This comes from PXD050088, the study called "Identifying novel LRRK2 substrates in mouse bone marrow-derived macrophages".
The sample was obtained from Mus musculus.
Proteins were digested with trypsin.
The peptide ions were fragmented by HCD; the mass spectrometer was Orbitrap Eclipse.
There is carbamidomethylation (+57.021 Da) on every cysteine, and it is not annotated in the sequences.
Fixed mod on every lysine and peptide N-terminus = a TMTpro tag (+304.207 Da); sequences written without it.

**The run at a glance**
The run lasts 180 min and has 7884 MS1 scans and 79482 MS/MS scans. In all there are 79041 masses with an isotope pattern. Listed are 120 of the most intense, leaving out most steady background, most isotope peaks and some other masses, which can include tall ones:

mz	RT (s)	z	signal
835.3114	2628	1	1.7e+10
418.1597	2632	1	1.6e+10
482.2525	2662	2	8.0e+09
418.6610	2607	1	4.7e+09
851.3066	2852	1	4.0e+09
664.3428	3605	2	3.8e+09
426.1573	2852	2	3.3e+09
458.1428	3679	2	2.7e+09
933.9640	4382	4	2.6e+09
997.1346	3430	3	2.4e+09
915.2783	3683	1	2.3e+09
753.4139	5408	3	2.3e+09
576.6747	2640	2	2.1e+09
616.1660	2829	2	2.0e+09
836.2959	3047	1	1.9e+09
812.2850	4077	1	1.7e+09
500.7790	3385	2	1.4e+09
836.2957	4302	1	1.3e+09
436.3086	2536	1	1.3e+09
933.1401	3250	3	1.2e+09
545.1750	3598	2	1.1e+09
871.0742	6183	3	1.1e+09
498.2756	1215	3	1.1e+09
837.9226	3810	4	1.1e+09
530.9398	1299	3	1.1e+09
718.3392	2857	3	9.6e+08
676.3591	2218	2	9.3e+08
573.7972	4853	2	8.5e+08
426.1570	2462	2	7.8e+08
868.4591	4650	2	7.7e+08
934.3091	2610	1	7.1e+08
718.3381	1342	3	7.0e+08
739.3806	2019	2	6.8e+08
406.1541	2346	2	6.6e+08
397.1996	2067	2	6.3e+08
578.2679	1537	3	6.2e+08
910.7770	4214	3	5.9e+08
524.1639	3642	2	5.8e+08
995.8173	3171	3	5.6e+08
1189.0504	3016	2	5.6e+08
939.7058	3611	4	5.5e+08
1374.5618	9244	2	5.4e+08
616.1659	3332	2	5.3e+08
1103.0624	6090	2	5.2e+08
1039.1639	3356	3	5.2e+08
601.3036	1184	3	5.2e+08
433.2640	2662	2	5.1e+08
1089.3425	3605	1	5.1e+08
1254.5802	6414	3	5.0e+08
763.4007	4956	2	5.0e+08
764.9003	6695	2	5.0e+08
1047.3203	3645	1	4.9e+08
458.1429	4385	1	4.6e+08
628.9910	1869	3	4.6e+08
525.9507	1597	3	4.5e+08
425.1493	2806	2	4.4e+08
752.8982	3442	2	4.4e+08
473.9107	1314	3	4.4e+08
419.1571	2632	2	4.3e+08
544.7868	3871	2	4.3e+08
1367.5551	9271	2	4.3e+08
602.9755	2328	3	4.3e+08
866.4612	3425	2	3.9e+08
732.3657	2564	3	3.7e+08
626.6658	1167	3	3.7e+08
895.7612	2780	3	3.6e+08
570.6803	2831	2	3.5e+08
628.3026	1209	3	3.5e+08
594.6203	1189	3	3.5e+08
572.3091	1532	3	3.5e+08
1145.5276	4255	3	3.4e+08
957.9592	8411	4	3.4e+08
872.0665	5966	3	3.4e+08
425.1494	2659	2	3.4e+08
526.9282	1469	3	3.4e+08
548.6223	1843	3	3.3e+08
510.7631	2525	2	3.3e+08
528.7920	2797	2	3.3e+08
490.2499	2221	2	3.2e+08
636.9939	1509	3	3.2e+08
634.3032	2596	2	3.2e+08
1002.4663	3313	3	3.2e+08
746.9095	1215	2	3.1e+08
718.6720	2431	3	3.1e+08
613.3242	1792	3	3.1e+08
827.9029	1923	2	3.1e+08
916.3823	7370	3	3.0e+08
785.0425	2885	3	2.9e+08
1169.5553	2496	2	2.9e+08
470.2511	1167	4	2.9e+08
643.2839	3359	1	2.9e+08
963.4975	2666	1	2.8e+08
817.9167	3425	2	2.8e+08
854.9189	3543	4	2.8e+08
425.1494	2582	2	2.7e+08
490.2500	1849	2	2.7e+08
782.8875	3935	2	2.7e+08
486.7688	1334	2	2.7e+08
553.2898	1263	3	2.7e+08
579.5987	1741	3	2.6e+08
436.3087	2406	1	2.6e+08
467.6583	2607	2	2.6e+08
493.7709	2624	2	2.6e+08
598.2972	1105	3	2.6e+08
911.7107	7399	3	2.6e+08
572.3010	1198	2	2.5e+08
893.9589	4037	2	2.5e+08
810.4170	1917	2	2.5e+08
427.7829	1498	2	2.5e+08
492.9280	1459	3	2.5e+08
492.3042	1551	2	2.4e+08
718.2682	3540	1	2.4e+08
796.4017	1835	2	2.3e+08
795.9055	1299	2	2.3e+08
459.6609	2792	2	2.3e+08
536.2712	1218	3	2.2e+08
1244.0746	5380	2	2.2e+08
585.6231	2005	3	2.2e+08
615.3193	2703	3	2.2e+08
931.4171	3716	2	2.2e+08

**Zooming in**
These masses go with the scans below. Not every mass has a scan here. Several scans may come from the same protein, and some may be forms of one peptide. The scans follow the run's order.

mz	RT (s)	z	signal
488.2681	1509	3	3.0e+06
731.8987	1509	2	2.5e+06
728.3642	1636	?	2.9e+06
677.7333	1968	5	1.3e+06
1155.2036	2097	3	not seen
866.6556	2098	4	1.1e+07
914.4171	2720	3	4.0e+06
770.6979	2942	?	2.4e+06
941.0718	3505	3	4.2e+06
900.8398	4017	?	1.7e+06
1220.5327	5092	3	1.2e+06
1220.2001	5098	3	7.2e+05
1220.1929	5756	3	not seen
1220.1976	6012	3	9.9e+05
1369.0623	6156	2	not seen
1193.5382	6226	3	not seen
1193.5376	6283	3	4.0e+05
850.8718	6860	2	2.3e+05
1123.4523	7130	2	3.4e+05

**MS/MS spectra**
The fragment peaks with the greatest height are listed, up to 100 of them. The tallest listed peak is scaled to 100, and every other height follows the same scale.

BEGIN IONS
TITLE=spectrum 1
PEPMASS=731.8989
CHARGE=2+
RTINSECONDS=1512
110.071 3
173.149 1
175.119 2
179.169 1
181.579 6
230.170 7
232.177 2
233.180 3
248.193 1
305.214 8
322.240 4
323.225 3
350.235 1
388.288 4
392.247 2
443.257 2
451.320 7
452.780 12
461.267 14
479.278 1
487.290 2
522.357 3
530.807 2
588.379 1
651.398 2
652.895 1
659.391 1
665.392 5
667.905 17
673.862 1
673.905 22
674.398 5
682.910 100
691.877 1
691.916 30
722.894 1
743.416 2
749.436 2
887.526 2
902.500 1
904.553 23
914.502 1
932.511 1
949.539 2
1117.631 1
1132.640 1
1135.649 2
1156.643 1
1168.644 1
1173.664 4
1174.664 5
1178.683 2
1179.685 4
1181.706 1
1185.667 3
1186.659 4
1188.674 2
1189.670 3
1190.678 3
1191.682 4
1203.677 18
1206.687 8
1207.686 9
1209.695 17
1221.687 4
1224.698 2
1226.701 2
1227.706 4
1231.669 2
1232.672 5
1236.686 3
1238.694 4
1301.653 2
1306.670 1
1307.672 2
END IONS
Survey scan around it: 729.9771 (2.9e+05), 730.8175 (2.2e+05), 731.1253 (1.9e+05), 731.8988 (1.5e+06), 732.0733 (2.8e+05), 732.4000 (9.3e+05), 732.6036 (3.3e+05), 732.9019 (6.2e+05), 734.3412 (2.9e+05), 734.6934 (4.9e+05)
Peptide matches: {"SS(ph)PREAK": "99%"}
Source protein: Nuclear ubiquitous casein and cyclin-dependent kinase substrate 1 (Nucks1, Q80XU3)
Marked peaks: 451.320: y1+, 522.357: y2+, 651.398: y3+, 904.553: y5+, 452.780: y5++, 392.247: b1+, 887.526: y5-NH3+, 487.290: y6-H3PO4++, 461.267: b2-H3PO4+, 914.502: b6-H3PO4+, 682.910: precursor-H3PO4++, 722.894: precursor-H2O++, 305.214: intact tag

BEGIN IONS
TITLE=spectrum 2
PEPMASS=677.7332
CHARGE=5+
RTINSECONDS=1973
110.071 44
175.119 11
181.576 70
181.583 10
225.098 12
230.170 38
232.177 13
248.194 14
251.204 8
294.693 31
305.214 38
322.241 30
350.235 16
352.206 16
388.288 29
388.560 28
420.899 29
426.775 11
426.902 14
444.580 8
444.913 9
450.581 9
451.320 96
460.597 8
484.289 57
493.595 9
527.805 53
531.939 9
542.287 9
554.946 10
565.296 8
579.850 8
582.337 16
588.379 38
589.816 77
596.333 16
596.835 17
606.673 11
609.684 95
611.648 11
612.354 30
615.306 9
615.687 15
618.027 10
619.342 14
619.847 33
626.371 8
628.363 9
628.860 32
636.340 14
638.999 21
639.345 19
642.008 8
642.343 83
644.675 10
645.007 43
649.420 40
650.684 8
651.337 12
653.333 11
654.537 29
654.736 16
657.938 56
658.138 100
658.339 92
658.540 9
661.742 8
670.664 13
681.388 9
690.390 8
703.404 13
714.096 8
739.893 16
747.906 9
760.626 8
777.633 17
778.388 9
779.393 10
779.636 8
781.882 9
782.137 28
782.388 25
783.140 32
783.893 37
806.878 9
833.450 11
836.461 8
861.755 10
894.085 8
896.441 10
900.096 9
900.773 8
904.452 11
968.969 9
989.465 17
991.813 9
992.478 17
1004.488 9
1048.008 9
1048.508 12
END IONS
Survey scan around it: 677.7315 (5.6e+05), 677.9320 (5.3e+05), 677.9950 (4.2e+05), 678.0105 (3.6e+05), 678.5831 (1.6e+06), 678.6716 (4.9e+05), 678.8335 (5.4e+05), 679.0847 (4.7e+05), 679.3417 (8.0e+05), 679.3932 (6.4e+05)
Peptide matches: {"KDDSHSAEDS(ph)EDEKDDHK at M+1": "95%"}
Source protein: Nuclear ubiquitous casein and cyclin-dependent kinase substrate 1 (Nucks1, Q80XU3)
Marked peaks: 451.320: y1+, 588.379: y2+, 294.693: y2++, 703.404: y3+, 352.206: y3++, 690.390: y6++, 460.597: y6+++, 747.906: y7++, 426.775: b2++, 484.289: b3++, 527.805: b4++, 596.333: b5++, 426.902: b6+++, 450.581: b7+++, 739.893: b8++, 493.595: b8+++, 531.939: b9+++, 681.388: y6-H2O++, 904.452: y10-H3PO4++, 968.969: y11-H3PO4++, 1004.488: y12-H3PO4++, 1048.008: y13-H3PO4++, 896.441: b11-H3PO4++, 657.938: precursor-H3PO4^5, 110.071: imm(H), 305.214: intact tag, 596.835: b5++ 13C, 658.138: precursor-H3PO4^5 13C, 658.339: precursor-H3PO4^5 13C2, 658.540: precursor-H3PO4^5 13C3, 1048.508: y13-H3PO4++ 13C

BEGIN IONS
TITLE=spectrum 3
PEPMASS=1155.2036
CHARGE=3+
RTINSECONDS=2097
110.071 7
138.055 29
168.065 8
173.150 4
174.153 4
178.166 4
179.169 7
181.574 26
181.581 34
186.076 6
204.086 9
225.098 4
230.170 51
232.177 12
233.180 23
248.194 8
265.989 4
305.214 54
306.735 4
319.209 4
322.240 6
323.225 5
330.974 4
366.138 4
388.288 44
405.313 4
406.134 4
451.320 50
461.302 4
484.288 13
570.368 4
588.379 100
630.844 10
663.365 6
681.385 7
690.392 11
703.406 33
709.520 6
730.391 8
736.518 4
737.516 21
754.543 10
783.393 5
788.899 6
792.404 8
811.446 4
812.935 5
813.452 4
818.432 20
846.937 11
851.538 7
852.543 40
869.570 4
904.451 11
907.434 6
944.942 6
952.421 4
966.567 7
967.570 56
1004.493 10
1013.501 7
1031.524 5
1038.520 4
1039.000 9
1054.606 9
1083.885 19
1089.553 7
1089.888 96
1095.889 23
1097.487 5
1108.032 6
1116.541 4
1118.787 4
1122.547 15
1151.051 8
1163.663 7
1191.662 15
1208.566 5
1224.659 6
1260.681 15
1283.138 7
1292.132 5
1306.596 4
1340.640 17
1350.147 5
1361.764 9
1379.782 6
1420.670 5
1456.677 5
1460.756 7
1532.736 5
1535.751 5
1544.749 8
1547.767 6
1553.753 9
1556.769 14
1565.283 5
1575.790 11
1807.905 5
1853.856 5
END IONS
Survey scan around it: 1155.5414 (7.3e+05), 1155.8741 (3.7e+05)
Peptide matches: {"KDDSHS(ph)AEDS(ph)EDEKDDHK": "99%"}
Source protein: Nuclear ubiquitous casein and cyclin-dependent kinase substrate 1 (Nucks1, Q80XU3)
Marked peaks: 451.320: y1+, 588.379: y2+, 703.406: y3+, 818.432: y4+, 1379.782: y6+, 690.392: y6++, 737.516: b1+, 852.543: b2+, 967.570: b3+, 484.288: b3++, 1054.606: b4+, 1191.662: b5+, 570.368: y2-H2O+, 1361.764: y6-H2O+, 681.385: y6-H2O++, 846.937: y9-H3PO4++, 1807.905: y10-H3PO4+, 904.451: y10-H3PO4++, 1004.493: y12-H3PO4++, 1260.681: b6-H3PO4+, 1340.640: b6-H2O+, 630.844: b6-H3PO4++, 1460.756: b8-H3PO4+, 1575.790: b9-H3PO4+, 709.520: a1+, 1163.663: a5+, 1122.547: precursor-H3PO4+++, 225.098: SH internal, 663.365: KDD internal, 792.404: DEKD internal, 110.071: imm(H), 305.214: intact tag

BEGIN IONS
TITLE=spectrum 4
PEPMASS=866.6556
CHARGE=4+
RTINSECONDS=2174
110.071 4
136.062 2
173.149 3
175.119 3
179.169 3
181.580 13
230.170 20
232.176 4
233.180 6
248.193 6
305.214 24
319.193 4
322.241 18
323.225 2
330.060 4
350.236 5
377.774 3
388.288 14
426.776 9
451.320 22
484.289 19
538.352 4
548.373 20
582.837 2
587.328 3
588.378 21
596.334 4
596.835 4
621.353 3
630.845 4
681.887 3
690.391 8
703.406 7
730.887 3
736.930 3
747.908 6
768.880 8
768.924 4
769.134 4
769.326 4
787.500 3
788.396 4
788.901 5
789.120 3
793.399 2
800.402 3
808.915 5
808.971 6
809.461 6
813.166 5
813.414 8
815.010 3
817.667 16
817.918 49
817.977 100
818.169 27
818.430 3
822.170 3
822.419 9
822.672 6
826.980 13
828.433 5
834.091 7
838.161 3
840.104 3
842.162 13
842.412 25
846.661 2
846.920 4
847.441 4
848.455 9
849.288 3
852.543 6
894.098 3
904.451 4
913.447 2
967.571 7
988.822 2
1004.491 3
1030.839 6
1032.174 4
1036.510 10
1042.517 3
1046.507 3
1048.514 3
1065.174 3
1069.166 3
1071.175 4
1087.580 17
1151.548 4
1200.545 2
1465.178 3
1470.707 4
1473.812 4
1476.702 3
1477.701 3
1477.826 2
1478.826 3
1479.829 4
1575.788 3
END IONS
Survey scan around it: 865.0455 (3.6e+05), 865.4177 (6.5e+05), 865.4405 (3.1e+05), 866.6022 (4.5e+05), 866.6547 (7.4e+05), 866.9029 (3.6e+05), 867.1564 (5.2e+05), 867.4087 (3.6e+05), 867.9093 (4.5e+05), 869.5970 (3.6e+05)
The same neutral mass as scan 3, at another charge. Recurring here: that scan's b2+, b3+, b3++, y1+, y2+, y3+, y4+ and y6++.
Peptide matches: {"KDDSHS(ph)AEDS(ph)EDEKDDHK": "60%", "KDDS(ph)HSAEDS(ph)EDEKDDHK": "40%"}
The doubt is over which residue is modified.
Source protein: Nuclear ubiquitous casein and cyclin-dependent kinase substrate 1 (Nucks1, Q80XU3)
Marked peaks (top candidate): 451.320: y1+, 588.378: y2+, 703.406: y3+, 818.430: y4+, 690.391: y6++, 747.908: y7++, 852.543: b2+, 426.776: b2++, 967.571: b3+, 484.289: b3++, 596.334: b5++, 904.451: y10-H3PO4++, 1004.491: y12-H3PO4++, 587.328: b5-H2O++, 630.845: b6-H3PO4++, 730.887: b8-H3PO4++, 1575.788: b9-H3PO4+, 788.396: b9-H3PO4++, 842.162: precursor-H3PO4++++, 110.071: imm(H), 305.214: intact tag, 596.835: b5++ 13C, 788.901: b9-H3PO4++ 13C, 842.412: precursor-H3PO4++++ 13C

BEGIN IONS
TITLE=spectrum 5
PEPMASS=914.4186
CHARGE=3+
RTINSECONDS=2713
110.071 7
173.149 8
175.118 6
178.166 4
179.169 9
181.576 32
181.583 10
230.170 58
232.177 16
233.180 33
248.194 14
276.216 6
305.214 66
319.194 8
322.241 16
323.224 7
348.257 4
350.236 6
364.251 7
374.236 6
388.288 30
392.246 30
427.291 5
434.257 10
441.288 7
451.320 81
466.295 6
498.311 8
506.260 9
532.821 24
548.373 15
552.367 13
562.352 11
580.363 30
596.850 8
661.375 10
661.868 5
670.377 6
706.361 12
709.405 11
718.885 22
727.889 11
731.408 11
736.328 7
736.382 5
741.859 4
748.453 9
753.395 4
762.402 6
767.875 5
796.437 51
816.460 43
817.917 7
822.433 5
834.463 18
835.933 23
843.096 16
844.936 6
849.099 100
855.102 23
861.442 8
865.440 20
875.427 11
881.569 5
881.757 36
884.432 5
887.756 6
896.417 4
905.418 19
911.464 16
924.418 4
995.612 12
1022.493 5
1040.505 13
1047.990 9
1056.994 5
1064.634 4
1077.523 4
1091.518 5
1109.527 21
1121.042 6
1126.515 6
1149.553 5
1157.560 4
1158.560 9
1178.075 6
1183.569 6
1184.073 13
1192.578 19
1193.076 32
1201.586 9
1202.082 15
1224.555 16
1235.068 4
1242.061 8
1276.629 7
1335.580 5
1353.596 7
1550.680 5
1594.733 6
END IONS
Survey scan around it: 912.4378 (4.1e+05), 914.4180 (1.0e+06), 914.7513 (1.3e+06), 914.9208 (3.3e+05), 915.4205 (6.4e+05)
Peptide matches: {"SGKNS(ph)QEDS(ph)EDSEEK": "99%"}
Source protein: Nuclear ubiquitous casein and cyclin-dependent kinase substrate 1 (Nucks1, Q80XU3)
Marked peaks: 451.320: y1+, 580.363: y2+, 709.405: y3+, 796.437: y4+, 911.464: y5+, 1040.505: y6+, 392.246: b1+, 881.569: b3+, 441.288: b3++, 995.612: b4+, 498.311: b4++, 767.875: b8++, 562.352: y2-H2O+, 1022.493: y6-H2O+, 1109.527: y7-H3PO4+, 1224.555: y8-H3PO4+, 1353.596: y9-H3PO4+, 1126.515: y14-H3PO4++, 1064.634: b5-H3PO4+, 532.821: b5-H3PO4++, 596.850: b6-H3PO4++, 661.375: b7-H3PO4++, 718.885: b8-H3PO4++, 924.418: b11-H3PO4++, 364.251: a1+, 881.757: precursor-H3PO4+++, 305.214: intact tag

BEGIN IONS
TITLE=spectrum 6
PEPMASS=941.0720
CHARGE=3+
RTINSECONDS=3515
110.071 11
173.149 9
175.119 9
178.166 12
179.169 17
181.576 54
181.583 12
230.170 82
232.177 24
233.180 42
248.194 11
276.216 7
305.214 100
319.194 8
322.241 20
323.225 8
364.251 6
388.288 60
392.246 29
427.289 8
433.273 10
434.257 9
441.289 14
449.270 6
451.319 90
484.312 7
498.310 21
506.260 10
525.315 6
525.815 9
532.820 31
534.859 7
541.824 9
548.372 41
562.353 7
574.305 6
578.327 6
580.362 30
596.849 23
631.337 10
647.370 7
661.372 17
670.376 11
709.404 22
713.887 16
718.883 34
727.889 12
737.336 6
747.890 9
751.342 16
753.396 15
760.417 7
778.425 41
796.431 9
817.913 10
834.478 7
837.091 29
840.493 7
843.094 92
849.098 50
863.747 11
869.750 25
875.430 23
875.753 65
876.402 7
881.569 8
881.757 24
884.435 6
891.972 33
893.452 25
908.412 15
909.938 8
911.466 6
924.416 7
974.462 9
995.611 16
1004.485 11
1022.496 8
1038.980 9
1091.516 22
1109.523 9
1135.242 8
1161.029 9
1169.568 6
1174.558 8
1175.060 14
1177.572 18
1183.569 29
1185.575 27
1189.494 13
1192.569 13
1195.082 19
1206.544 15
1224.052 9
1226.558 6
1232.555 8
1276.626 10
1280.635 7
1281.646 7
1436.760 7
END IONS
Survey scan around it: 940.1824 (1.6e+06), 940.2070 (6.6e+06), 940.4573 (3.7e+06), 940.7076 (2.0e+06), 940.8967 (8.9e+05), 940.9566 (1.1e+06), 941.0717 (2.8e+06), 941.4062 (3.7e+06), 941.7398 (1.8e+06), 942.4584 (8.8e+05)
Compared with scan 5, this peptide measures about 79.96 Da heavier. Shared peaks include that scan's b1+, b3+, b3++, b4+, b4++, y1+, y2+ and y3+. Shifted by that mass: that scan's y4+ to 876.402.
Peptide matches: {"SGKNS(ph)QEDS(ph)EDS(ph)EEK": "98%"}
Source protein: Nuclear ubiquitous casein and cyclin-dependent kinase substrate 1 (Nucks1, Q80XU3)
Marked peaks: 451.319: y1+, 580.362: y2+, 709.404: y3+, 876.402: y4+, 392.246: b1+, 449.270: b2+, 881.569: b3+, 441.289: b3++, 995.611: b4+, 498.310: b4++, 562.353: y2-H2O+, 778.425: y4-H3PO4+, 893.452: y5-H3PO4+, 1022.496: y6-H3PO4+, 1189.494: y7-H3PO4+, 532.820: b5-H3PO4++, 596.849: b6-H3PO4++, 661.372: b7-H3PO4++, 1436.760: b8-H3PO4+, 718.883: b8-H3PO4++, 924.416: b11-H3PO4++, 364.251: a1+, 908.412: precursor-H3PO4+++, 305.214: intact tag

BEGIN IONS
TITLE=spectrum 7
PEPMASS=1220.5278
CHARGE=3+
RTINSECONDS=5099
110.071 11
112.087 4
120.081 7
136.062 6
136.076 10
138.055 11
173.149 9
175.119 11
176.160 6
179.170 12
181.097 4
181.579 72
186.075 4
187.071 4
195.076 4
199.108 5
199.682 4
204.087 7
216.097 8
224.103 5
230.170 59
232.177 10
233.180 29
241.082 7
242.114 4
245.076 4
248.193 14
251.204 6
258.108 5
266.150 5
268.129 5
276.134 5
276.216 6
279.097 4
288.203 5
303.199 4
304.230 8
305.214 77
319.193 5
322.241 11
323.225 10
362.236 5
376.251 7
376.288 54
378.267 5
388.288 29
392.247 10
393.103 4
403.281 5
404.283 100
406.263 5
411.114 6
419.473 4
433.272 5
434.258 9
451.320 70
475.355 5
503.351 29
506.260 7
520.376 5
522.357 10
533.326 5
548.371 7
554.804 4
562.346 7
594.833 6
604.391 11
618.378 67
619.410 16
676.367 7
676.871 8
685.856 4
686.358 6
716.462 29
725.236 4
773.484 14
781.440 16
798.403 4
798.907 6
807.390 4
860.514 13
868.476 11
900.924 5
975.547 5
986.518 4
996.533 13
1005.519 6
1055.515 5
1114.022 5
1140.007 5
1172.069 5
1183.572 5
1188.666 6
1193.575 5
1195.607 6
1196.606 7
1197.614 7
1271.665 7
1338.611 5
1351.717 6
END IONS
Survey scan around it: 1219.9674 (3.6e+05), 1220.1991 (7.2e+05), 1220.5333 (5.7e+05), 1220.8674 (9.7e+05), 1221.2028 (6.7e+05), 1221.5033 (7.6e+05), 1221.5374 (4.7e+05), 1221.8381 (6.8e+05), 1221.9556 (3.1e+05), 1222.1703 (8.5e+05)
Peptide matches: {"VVDYSQFQES(ph)DDADEDY(ph)GRDSGPPAK at M+1": "80%", "VVDYS(ph)QFQES(ph)DDADEDYGRDSGPPAK at M+1": "20%"}
The doubt is over which residue is modified.
Source protein: Nuclear ubiquitous casein and cyclin-dependent kinase substrate 1 (Nucks1, Q80XU3)
Marked peaks (top candidate): 451.320: y1+, 522.357: y2+, 619.410: y3+, 716.462: y4+, 773.484: y5+, 860.514: y6+, 975.547: y7+, 1188.666: y9+, 594.833: y9++, 404.283: b1+, 503.351: b2+, 618.378: b3+, 781.440: b4+, 868.476: b5+, 996.533: b6+, 1271.665: b8+, 376.288: a1+, 475.355: a2+, 187.071: DA internal, 216.097: SQ internal, 224.103: SGP-H2O internal, 242.114: SGP internal, 245.076: DE internal, 258.108: QE internal, 266.150: PPA internal, 276.134: QF internal, 279.097: DY internal, 112.087: imm(R-NH3), 120.081: imm(F), 136.076: imm(Y), 305.214: intact tag

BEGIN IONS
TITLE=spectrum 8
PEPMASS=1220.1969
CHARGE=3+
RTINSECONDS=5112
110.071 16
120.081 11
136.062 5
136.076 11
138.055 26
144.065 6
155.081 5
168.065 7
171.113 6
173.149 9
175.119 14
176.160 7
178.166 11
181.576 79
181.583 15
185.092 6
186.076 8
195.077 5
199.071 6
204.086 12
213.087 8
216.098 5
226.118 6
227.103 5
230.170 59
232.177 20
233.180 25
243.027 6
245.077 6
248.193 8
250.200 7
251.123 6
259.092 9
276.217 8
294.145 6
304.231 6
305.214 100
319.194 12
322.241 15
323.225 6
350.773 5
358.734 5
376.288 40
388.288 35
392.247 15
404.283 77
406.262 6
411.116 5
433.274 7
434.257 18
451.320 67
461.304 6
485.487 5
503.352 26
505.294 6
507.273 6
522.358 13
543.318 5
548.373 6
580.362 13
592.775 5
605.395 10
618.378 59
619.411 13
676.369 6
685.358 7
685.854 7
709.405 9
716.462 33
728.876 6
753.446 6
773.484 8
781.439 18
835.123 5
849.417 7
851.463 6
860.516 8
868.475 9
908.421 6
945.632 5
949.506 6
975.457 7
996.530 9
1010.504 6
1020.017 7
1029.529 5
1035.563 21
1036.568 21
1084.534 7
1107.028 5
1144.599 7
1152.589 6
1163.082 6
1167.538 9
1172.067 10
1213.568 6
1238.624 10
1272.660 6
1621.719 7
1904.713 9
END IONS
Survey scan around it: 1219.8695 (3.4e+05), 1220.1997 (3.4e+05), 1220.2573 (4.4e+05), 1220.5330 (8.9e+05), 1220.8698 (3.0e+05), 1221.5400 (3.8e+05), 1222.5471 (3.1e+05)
Peptide matches: {"VVDYSQFQES(ph)DDADEDY(ph)GRDSGPPAK": "70%", "VVDYS(ph)QFQES(ph)DDADEDYGRDSGPPAK": "10%", "other": "20%"}
The doubt is over which residue is modified.
Source protein: Nuclear ubiquitous casein and cyclin-dependent kinase substrate 1 (Nucks1, Q80XU3), if the peptide is right
Marked peaks (top candidate): 451.320: y1+, 522.358: y2+, 619.411: y3+, 716.462: y4+, 358.734: y4++, 773.484: y5+, 860.516: y6+, 404.283: b1+, 503.352: b2+, 618.378: b3+, 781.439: b4+, 868.475: b5+, 996.530: b6+, 376.288: a1+, 753.446: a4+, 120.081: imm(F), 136.076: imm(Y), 305.214: intact tag

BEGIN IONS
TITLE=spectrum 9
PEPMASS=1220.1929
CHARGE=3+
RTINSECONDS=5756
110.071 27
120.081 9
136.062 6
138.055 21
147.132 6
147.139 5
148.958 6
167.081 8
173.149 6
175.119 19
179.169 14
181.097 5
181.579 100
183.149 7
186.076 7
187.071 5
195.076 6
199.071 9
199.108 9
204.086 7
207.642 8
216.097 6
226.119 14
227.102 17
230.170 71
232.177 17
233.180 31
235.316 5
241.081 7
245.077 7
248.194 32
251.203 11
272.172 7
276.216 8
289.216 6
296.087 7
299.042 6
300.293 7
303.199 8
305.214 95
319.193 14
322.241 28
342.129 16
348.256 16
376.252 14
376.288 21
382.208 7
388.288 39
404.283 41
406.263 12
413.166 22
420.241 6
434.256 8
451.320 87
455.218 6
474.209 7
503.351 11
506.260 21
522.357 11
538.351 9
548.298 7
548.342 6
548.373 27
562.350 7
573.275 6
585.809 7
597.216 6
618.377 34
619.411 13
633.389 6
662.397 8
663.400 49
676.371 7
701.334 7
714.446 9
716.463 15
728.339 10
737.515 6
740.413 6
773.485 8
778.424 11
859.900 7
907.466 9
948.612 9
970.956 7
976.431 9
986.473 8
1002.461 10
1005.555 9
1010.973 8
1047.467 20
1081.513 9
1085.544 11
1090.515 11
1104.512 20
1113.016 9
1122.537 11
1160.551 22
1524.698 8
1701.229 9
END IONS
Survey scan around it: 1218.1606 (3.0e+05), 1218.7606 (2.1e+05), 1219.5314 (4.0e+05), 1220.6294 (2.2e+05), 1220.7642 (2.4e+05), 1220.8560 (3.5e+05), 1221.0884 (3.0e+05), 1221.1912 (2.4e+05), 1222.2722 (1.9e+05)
Peptide matches: {"VVDY(ph)S(ph)QFQESDDADEDYGRDSGPPAK": "55%", "VVDYS(ph)QFQES(ph)DDADEDYGRDSGPPAK": "10%", "VVDY(ph)SQFQES(ph)DDADEDYGRDSGPPAK": "10%", "VVDY(ph)SQFQESDDADEDY(ph)GRDSGPPAK": "5%", "other": "20%"}
The doubt is over which residue is modified.
Source protein: Nuclear ubiquitous casein and cyclin-dependent kinase substrate 1 (Nucks1, Q80XU3), if the peptide is right
Marked peaks (top candidate): 451.320: y1+, 522.357: y2+, 619.411: y3+, 716.463: y4+, 773.485: y5+, 676.371: y10++, 404.283: b1+, 503.351: b2+, 618.377: b3+, 376.288: a1+, 120.081: imm(F), 305.214: intact tag

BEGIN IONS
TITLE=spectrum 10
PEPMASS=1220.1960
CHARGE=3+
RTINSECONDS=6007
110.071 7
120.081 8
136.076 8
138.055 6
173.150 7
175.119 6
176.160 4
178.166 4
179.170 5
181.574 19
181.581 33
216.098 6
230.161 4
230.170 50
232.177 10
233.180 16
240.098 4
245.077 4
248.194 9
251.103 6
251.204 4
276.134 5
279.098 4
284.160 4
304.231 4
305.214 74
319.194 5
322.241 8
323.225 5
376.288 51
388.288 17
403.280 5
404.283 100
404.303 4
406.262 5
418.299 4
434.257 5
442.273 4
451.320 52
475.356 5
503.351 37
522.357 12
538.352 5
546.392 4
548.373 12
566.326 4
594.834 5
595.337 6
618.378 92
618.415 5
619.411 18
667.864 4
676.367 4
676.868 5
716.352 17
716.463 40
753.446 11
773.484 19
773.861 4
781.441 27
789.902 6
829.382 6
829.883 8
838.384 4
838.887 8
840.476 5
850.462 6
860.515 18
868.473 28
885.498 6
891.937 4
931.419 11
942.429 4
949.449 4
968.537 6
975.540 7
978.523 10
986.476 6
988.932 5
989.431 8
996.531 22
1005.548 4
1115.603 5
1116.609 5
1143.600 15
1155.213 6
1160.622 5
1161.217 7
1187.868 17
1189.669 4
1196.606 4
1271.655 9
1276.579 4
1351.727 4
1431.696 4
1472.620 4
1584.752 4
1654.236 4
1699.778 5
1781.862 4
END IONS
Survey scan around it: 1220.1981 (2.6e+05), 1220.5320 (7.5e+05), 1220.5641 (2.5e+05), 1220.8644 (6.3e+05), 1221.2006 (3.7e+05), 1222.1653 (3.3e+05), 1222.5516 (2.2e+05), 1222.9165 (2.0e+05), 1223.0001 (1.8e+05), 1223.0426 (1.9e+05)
Peptide matches: {"VVDYSQFQES(ph)DDADEDY(ph)GRDSGPPAK": "99%"}
Source protein: Nuclear ubiquitous casein and cyclin-dependent kinase substrate 1 (Nucks1, Q80XU3)
Marked peaks: 451.320: y1+, 522.357: y2+, 619.411: y3+, 716.463: y4+, 773.484: y5+, 860.515: y6+, 975.540: y7+, 566.326: y8++, 594.834: y9++, 1431.696: y10+, 716.352: y10++, 773.861: y11++, 838.384: y12++, 931.419: y14++, 988.932: y15++, 404.283: b1+, 503.351: b2+, 618.378: b3+, 781.441: b4+, 868.473: b5+, 996.531: b6+, 1143.600: b7+, 1271.655: b8+, 829.382: y12-H2O++, 850.462: b5-H2O+, 978.523: b6-H2O+, 1584.752: b11-H3PO4+, 1699.778: b12-H3PO4+, 376.288: a1+, 475.356: a2+, 753.446: a4+, 840.476: a5+, 968.537: a6+, 1115.603: a7+, 216.098: SQ internal, 245.077: DE internal, 251.103: YS internal, 276.134: QF internal, 279.098: DY internal, 120.081: imm(F), 136.076: imm(Y), 305.214: intact tag, 595.337: y9++ 13C, 829.883: y12-H2O++ 13C, 838.887: y12++ 13C, 989.431: y15++ 13C, 1116.609: a7+ 13C

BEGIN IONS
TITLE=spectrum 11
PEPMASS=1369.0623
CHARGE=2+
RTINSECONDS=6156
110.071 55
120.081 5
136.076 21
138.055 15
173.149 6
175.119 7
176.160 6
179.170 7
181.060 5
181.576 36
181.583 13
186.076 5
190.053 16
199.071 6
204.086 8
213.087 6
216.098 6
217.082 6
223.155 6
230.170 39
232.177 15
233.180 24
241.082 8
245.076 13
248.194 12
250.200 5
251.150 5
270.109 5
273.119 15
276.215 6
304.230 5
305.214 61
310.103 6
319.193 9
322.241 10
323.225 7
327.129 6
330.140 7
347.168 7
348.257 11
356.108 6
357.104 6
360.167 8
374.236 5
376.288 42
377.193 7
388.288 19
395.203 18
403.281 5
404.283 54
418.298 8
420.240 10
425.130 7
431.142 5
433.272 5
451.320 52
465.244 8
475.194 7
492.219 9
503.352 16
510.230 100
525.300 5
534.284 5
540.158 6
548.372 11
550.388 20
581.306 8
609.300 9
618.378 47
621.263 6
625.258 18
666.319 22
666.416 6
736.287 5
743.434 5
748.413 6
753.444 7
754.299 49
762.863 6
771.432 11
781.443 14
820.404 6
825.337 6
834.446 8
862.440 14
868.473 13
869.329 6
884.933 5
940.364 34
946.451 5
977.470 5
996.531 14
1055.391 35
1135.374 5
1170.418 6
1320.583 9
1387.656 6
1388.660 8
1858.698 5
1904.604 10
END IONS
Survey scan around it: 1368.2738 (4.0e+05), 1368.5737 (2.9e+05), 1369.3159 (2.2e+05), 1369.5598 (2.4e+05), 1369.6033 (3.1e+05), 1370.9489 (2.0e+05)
Relative to scan 10, the neutral mass is about 921.46 Da lighter. Recurring here: scan 10's b1+, b2+, b3+, b4+, b5+ and b6+. Moved by the same mass: scan 10's y10+ to 510.230 (y4+ here).
Peptide matches: {"VVDYSQFQES(ph)DDADEDYGRD": "99%"}
Source protein: Nuclear ubiquitous casein and cyclin-dependent kinase substrate 1 (Nucks1, Q80XU3)
Marked peaks: 347.168: y3+, 510.230: y4+, 625.258: y5+, 754.299: y6+, 869.329: y7+, 940.364: y8+, 1055.391: y9+, 1170.418: y10+, 404.283: b1+, 503.352: b2+, 618.378: b3+, 781.443: b4+, 868.473: b5+, 996.531: b6+, 273.119: y2-NH3+, 330.140: y3-NH3+, 492.219: y4-H2O+, 736.287: y6-H2O+, 1858.698: y16-H3PO4+, 376.288: a1+, 753.444: a4+, 377.193: YGR internal, 431.142: DADE internal, 120.081: imm(F), 136.076: imm(Y), 305.214: intact tag

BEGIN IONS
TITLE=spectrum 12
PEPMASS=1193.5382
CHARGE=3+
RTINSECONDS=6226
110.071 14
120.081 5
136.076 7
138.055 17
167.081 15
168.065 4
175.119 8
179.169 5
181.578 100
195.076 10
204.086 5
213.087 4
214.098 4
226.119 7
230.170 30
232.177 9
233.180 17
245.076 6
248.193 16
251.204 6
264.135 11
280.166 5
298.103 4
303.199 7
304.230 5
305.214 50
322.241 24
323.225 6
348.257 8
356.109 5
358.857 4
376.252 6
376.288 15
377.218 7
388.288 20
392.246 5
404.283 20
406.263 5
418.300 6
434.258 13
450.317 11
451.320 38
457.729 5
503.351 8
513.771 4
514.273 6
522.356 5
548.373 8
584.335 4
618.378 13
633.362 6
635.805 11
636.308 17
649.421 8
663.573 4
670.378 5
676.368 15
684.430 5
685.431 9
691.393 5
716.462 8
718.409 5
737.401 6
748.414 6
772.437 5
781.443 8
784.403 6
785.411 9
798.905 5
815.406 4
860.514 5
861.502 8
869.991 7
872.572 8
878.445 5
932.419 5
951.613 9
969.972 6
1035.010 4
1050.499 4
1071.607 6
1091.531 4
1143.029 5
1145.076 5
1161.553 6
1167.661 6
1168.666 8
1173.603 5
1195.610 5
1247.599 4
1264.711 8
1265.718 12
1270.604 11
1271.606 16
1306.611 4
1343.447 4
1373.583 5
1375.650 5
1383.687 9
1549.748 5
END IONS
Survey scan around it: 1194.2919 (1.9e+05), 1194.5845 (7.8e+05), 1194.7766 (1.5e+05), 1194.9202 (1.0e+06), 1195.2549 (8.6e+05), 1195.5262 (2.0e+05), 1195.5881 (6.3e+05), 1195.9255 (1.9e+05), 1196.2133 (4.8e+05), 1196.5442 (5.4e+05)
Compared with scan 10, this peptide measures about 79.97 Da lighter. The peaks in common include that scan's b1+, b2+, b3+, b4+, y1+, y2+, y4+ and y6+. Shifted by that mass, divided by the ion's charge: scan 10's y10++ to 676.368.
Peptide matches: {"VVDYS(ph)QFQESDDADEDYGRDSGPPAK": "75%", "VVDY(ph)SQFQESDDADEDYGRDSGPPAK": "5%", "other": "20%"}
The doubt is over which residue is modified.
Source protein: Nuclear ubiquitous casein and cyclin-dependent kinase substrate 1 (Nucks1, Q80XU3)
Marked peaks (top candidate): 451.320: y1+, 522.356: y2+, 716.462: y4+, 860.514: y6+, 676.368: y10++, 404.283: b1+, 503.351: b2+, 618.378: b3+, 781.443: b4+, 376.288: a1+, 120.081: imm(F), 136.076: imm(Y), 305.214: intact tag

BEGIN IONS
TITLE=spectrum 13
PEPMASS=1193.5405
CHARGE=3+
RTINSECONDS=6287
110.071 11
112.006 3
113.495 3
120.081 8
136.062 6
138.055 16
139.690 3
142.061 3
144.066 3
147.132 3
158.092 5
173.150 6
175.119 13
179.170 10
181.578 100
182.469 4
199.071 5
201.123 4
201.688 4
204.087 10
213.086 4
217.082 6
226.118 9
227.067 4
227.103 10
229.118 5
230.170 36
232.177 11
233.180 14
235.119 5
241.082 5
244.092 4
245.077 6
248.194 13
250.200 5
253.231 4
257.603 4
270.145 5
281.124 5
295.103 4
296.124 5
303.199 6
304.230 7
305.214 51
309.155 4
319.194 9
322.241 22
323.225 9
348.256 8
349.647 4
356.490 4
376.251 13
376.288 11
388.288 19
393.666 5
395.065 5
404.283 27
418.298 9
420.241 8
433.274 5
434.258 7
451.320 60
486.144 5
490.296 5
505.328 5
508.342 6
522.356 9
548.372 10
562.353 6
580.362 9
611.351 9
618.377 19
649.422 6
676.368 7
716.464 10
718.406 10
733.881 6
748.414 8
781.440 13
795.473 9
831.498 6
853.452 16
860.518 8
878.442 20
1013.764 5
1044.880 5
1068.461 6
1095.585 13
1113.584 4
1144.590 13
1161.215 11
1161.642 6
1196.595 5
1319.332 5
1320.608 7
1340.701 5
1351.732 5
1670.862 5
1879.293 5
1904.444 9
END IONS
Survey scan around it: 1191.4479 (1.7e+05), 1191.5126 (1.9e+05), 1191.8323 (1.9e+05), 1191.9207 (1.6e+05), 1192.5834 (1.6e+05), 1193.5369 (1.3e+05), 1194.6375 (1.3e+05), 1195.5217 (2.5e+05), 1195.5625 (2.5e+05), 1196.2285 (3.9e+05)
Compared with scan 10, this peptide measures about 79.97 Da lighter. Shared peaks include scan 10's b1+, b3+, b4+, y1+, y2+, y4+ and y6+. Shifted by that mass, divided by the ion's charge: that scan's y10+ to 1351.732, y10++ to 676.368, y11++ to 733.881.
Peptide matches: {"VVDYS(ph)QFQESDDADEDYGRDSGPPAK": "80%", "VVDYSQFQES(ph)DDADEDYGRDSGPPAK": "5%", "other": "15%"}
The doubt is over which residue is modified.
Source protein: Nuclear ubiquitous casein and cyclin-dependent kinase substrate 1 (Nucks1, Q80XU3)
Marked peaks (top candidate): 451.320: y1+, 522.356: y2+, 716.464: y4+, 860.518: y6+, 1351.732: y10+, 676.368: y10++, 733.881: y11++, 404.283: b1+, 618.377: b3+, 781.440: b4+, 505.328: y2-NH3+, 376.288: a1+, 120.081: imm(F), 305.214: intact tag

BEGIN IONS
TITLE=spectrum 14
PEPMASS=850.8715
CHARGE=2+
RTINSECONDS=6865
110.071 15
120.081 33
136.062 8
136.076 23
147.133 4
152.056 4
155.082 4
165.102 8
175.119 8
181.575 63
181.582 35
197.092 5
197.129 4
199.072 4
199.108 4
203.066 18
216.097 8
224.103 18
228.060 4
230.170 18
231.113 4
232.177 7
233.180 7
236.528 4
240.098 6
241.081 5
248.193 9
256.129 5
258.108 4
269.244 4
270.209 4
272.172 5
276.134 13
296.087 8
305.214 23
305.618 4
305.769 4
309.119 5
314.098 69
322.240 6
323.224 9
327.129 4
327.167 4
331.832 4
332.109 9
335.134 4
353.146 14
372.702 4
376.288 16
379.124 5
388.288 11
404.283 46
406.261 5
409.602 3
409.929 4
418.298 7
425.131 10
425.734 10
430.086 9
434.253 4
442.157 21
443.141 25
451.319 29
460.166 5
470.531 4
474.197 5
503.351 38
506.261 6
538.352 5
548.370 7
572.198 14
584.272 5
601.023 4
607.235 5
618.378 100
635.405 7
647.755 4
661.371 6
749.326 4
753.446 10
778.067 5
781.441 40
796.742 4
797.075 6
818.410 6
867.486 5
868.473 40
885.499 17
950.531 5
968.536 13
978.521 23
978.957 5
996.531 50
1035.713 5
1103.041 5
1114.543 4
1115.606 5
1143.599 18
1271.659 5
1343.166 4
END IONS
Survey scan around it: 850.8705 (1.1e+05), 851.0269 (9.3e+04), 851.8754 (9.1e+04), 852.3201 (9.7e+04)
Against scan 11, the neutral mass is about 1036.38 Da lighter. The peaks in common include that scan's b1+, b2+, b3+, b4+, b5+ and b6+.
Peptide matches: {"VVDYSQFQES(ph)D": "99%"}
Source protein: Nuclear ubiquitous casein and cyclin-dependent kinase substrate 1 (Nucks1, Q80XU3)
Marked peaks: 430.086: y3+, 404.283: b1+, 503.351: b2+, 618.378: b3+, 781.441: b4+, 868.473: b5+, 996.531: b6+, 1143.599: b7+, 1271.659: b8+, 203.066: y2-H3PO4+, 332.109: y3-H3PO4+, 460.166: y4-H3PO4+, 607.235: y5-H3PO4+, 978.521: b6-H2O+, 376.288: a1+, 753.446: a4+, 968.536: a6+, 1115.606: a7+, 120.081: imm(F), 136.076: imm(Y), 305.214: intact tag

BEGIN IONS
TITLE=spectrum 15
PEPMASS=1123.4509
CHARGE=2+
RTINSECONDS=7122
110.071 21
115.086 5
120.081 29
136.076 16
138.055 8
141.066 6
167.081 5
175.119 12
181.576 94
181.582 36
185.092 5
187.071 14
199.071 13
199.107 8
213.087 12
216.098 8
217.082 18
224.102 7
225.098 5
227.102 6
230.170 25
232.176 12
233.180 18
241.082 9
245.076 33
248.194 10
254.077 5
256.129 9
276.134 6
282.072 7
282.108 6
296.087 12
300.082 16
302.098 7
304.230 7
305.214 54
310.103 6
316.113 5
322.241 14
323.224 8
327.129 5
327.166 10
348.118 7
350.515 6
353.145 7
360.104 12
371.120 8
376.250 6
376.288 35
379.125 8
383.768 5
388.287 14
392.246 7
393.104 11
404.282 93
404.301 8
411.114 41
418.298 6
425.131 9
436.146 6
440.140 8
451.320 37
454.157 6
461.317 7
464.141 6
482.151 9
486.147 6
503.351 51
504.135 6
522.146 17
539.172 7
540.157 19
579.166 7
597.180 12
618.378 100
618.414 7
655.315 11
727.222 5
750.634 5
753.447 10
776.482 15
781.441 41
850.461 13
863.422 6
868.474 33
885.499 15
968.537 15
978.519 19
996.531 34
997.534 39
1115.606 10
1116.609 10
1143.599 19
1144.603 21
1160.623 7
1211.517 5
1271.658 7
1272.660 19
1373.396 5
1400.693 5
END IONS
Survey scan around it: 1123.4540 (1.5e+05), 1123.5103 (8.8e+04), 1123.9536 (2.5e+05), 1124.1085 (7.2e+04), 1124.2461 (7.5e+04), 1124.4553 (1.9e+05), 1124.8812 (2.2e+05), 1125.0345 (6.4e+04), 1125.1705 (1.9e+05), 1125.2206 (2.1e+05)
Compared with scan 11, the neutral mass is about 491.22 Da lighter. Shared peaks include scan 11's b1+, b2+, b3+, b4+, b5+ and b6+.
Peptide matches: {"VVDYSQFQES(ph)DDADED": "99%"}
Source protein: Nuclear ubiquitous casein and cyclin-dependent kinase substrate 1 (Nucks1, Q80XU3)
Marked peaks: 404.282: b1+, 503.351: b2+, 618.378: b3+, 781.441: b4+, 868.474: b5+, 996.531: b6+, 1143.599: b7+, 1271.658: b8+, 1400.693: b9+, 245.076: y2-H2O+, 360.104: y3-H2O+, 850.461: b5-H2O+, 978.519: b6-H2O+, 376.288: a1+, 753.447: a4+, 968.537: a6+, 1115.606: a7+, 302.098: DDA internal, 316.113: ADE internal, 120.081: imm(F), 136.076: imm(Y), 305.214: intact tag, 997.534: b6+ 13C, 1116.609: a7+ 13C, 1144.603: b7+ 13C

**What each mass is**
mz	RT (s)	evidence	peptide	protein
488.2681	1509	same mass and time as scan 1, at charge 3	SS(ph)PREAK	Nucks1
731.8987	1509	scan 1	SS(ph)PREAK	Nucks1
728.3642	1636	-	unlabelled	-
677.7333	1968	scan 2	KDDSHSAEDS(ph)EDEKDDHK at M+1	Nucks1
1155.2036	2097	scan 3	KDDSHS(ph)AEDS(ph)EDEKDDHK	Nucks1
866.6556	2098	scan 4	KDDSHS(ph)AEDS(ph)EDEKDDHK (site uncertain)	Nucks1
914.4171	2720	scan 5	SGKNS(ph)QEDS(ph)EDSEEK	Nucks1
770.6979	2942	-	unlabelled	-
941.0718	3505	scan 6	SGKNS(ph)QEDS(ph)EDS(ph)EEK	Nucks1
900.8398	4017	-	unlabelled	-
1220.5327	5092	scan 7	VVDYSQFQES(ph)DDADEDY(ph)GRDSGPPAK at M+1 (site uncertain)	Nucks1
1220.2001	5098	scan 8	VVDYSQFQES(ph)DDADEDY(ph)GRDSGPPAK (uncertain)	Nucks1, if the peptide is right
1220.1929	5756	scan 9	VVDY(ph)S(ph)QFQESDDADEDYGRDSGPPAK (uncertain)	Nucks1, if the peptide is right
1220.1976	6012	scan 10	VVDYSQFQES(ph)DDADEDY(ph)GRDSGPPAK	Nucks1
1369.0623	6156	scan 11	VVDYSQFQES(ph)DDADEDYGRD	Nucks1
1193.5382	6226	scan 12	VVDYS(ph)QFQESDDADEDYGRDSGPPAK (site uncertain)	Nucks1
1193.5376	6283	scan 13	VVDYS(ph)QFQESDDADEDYGRDSGPPAK (site uncertain)	Nucks1
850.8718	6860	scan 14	VVDYSQFQES(ph)D	Nucks1
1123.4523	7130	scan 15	VVDYSQFQES(ph)DDADED	Nucks1

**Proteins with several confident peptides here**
- Scans 1, 2, 3, 4, 5, 6, 7, 10, 11, 12, 13, 14 and 15: 7 peptides of Nuclear ubiquitous casein and cyclin-dependent kinase substrate 1 (Nucks1, Q80XU3). These scans cover residues 10-35, 39-45, 50-64 and 70-87 of its 234 residues. Scans 8 and 9 may belong here too.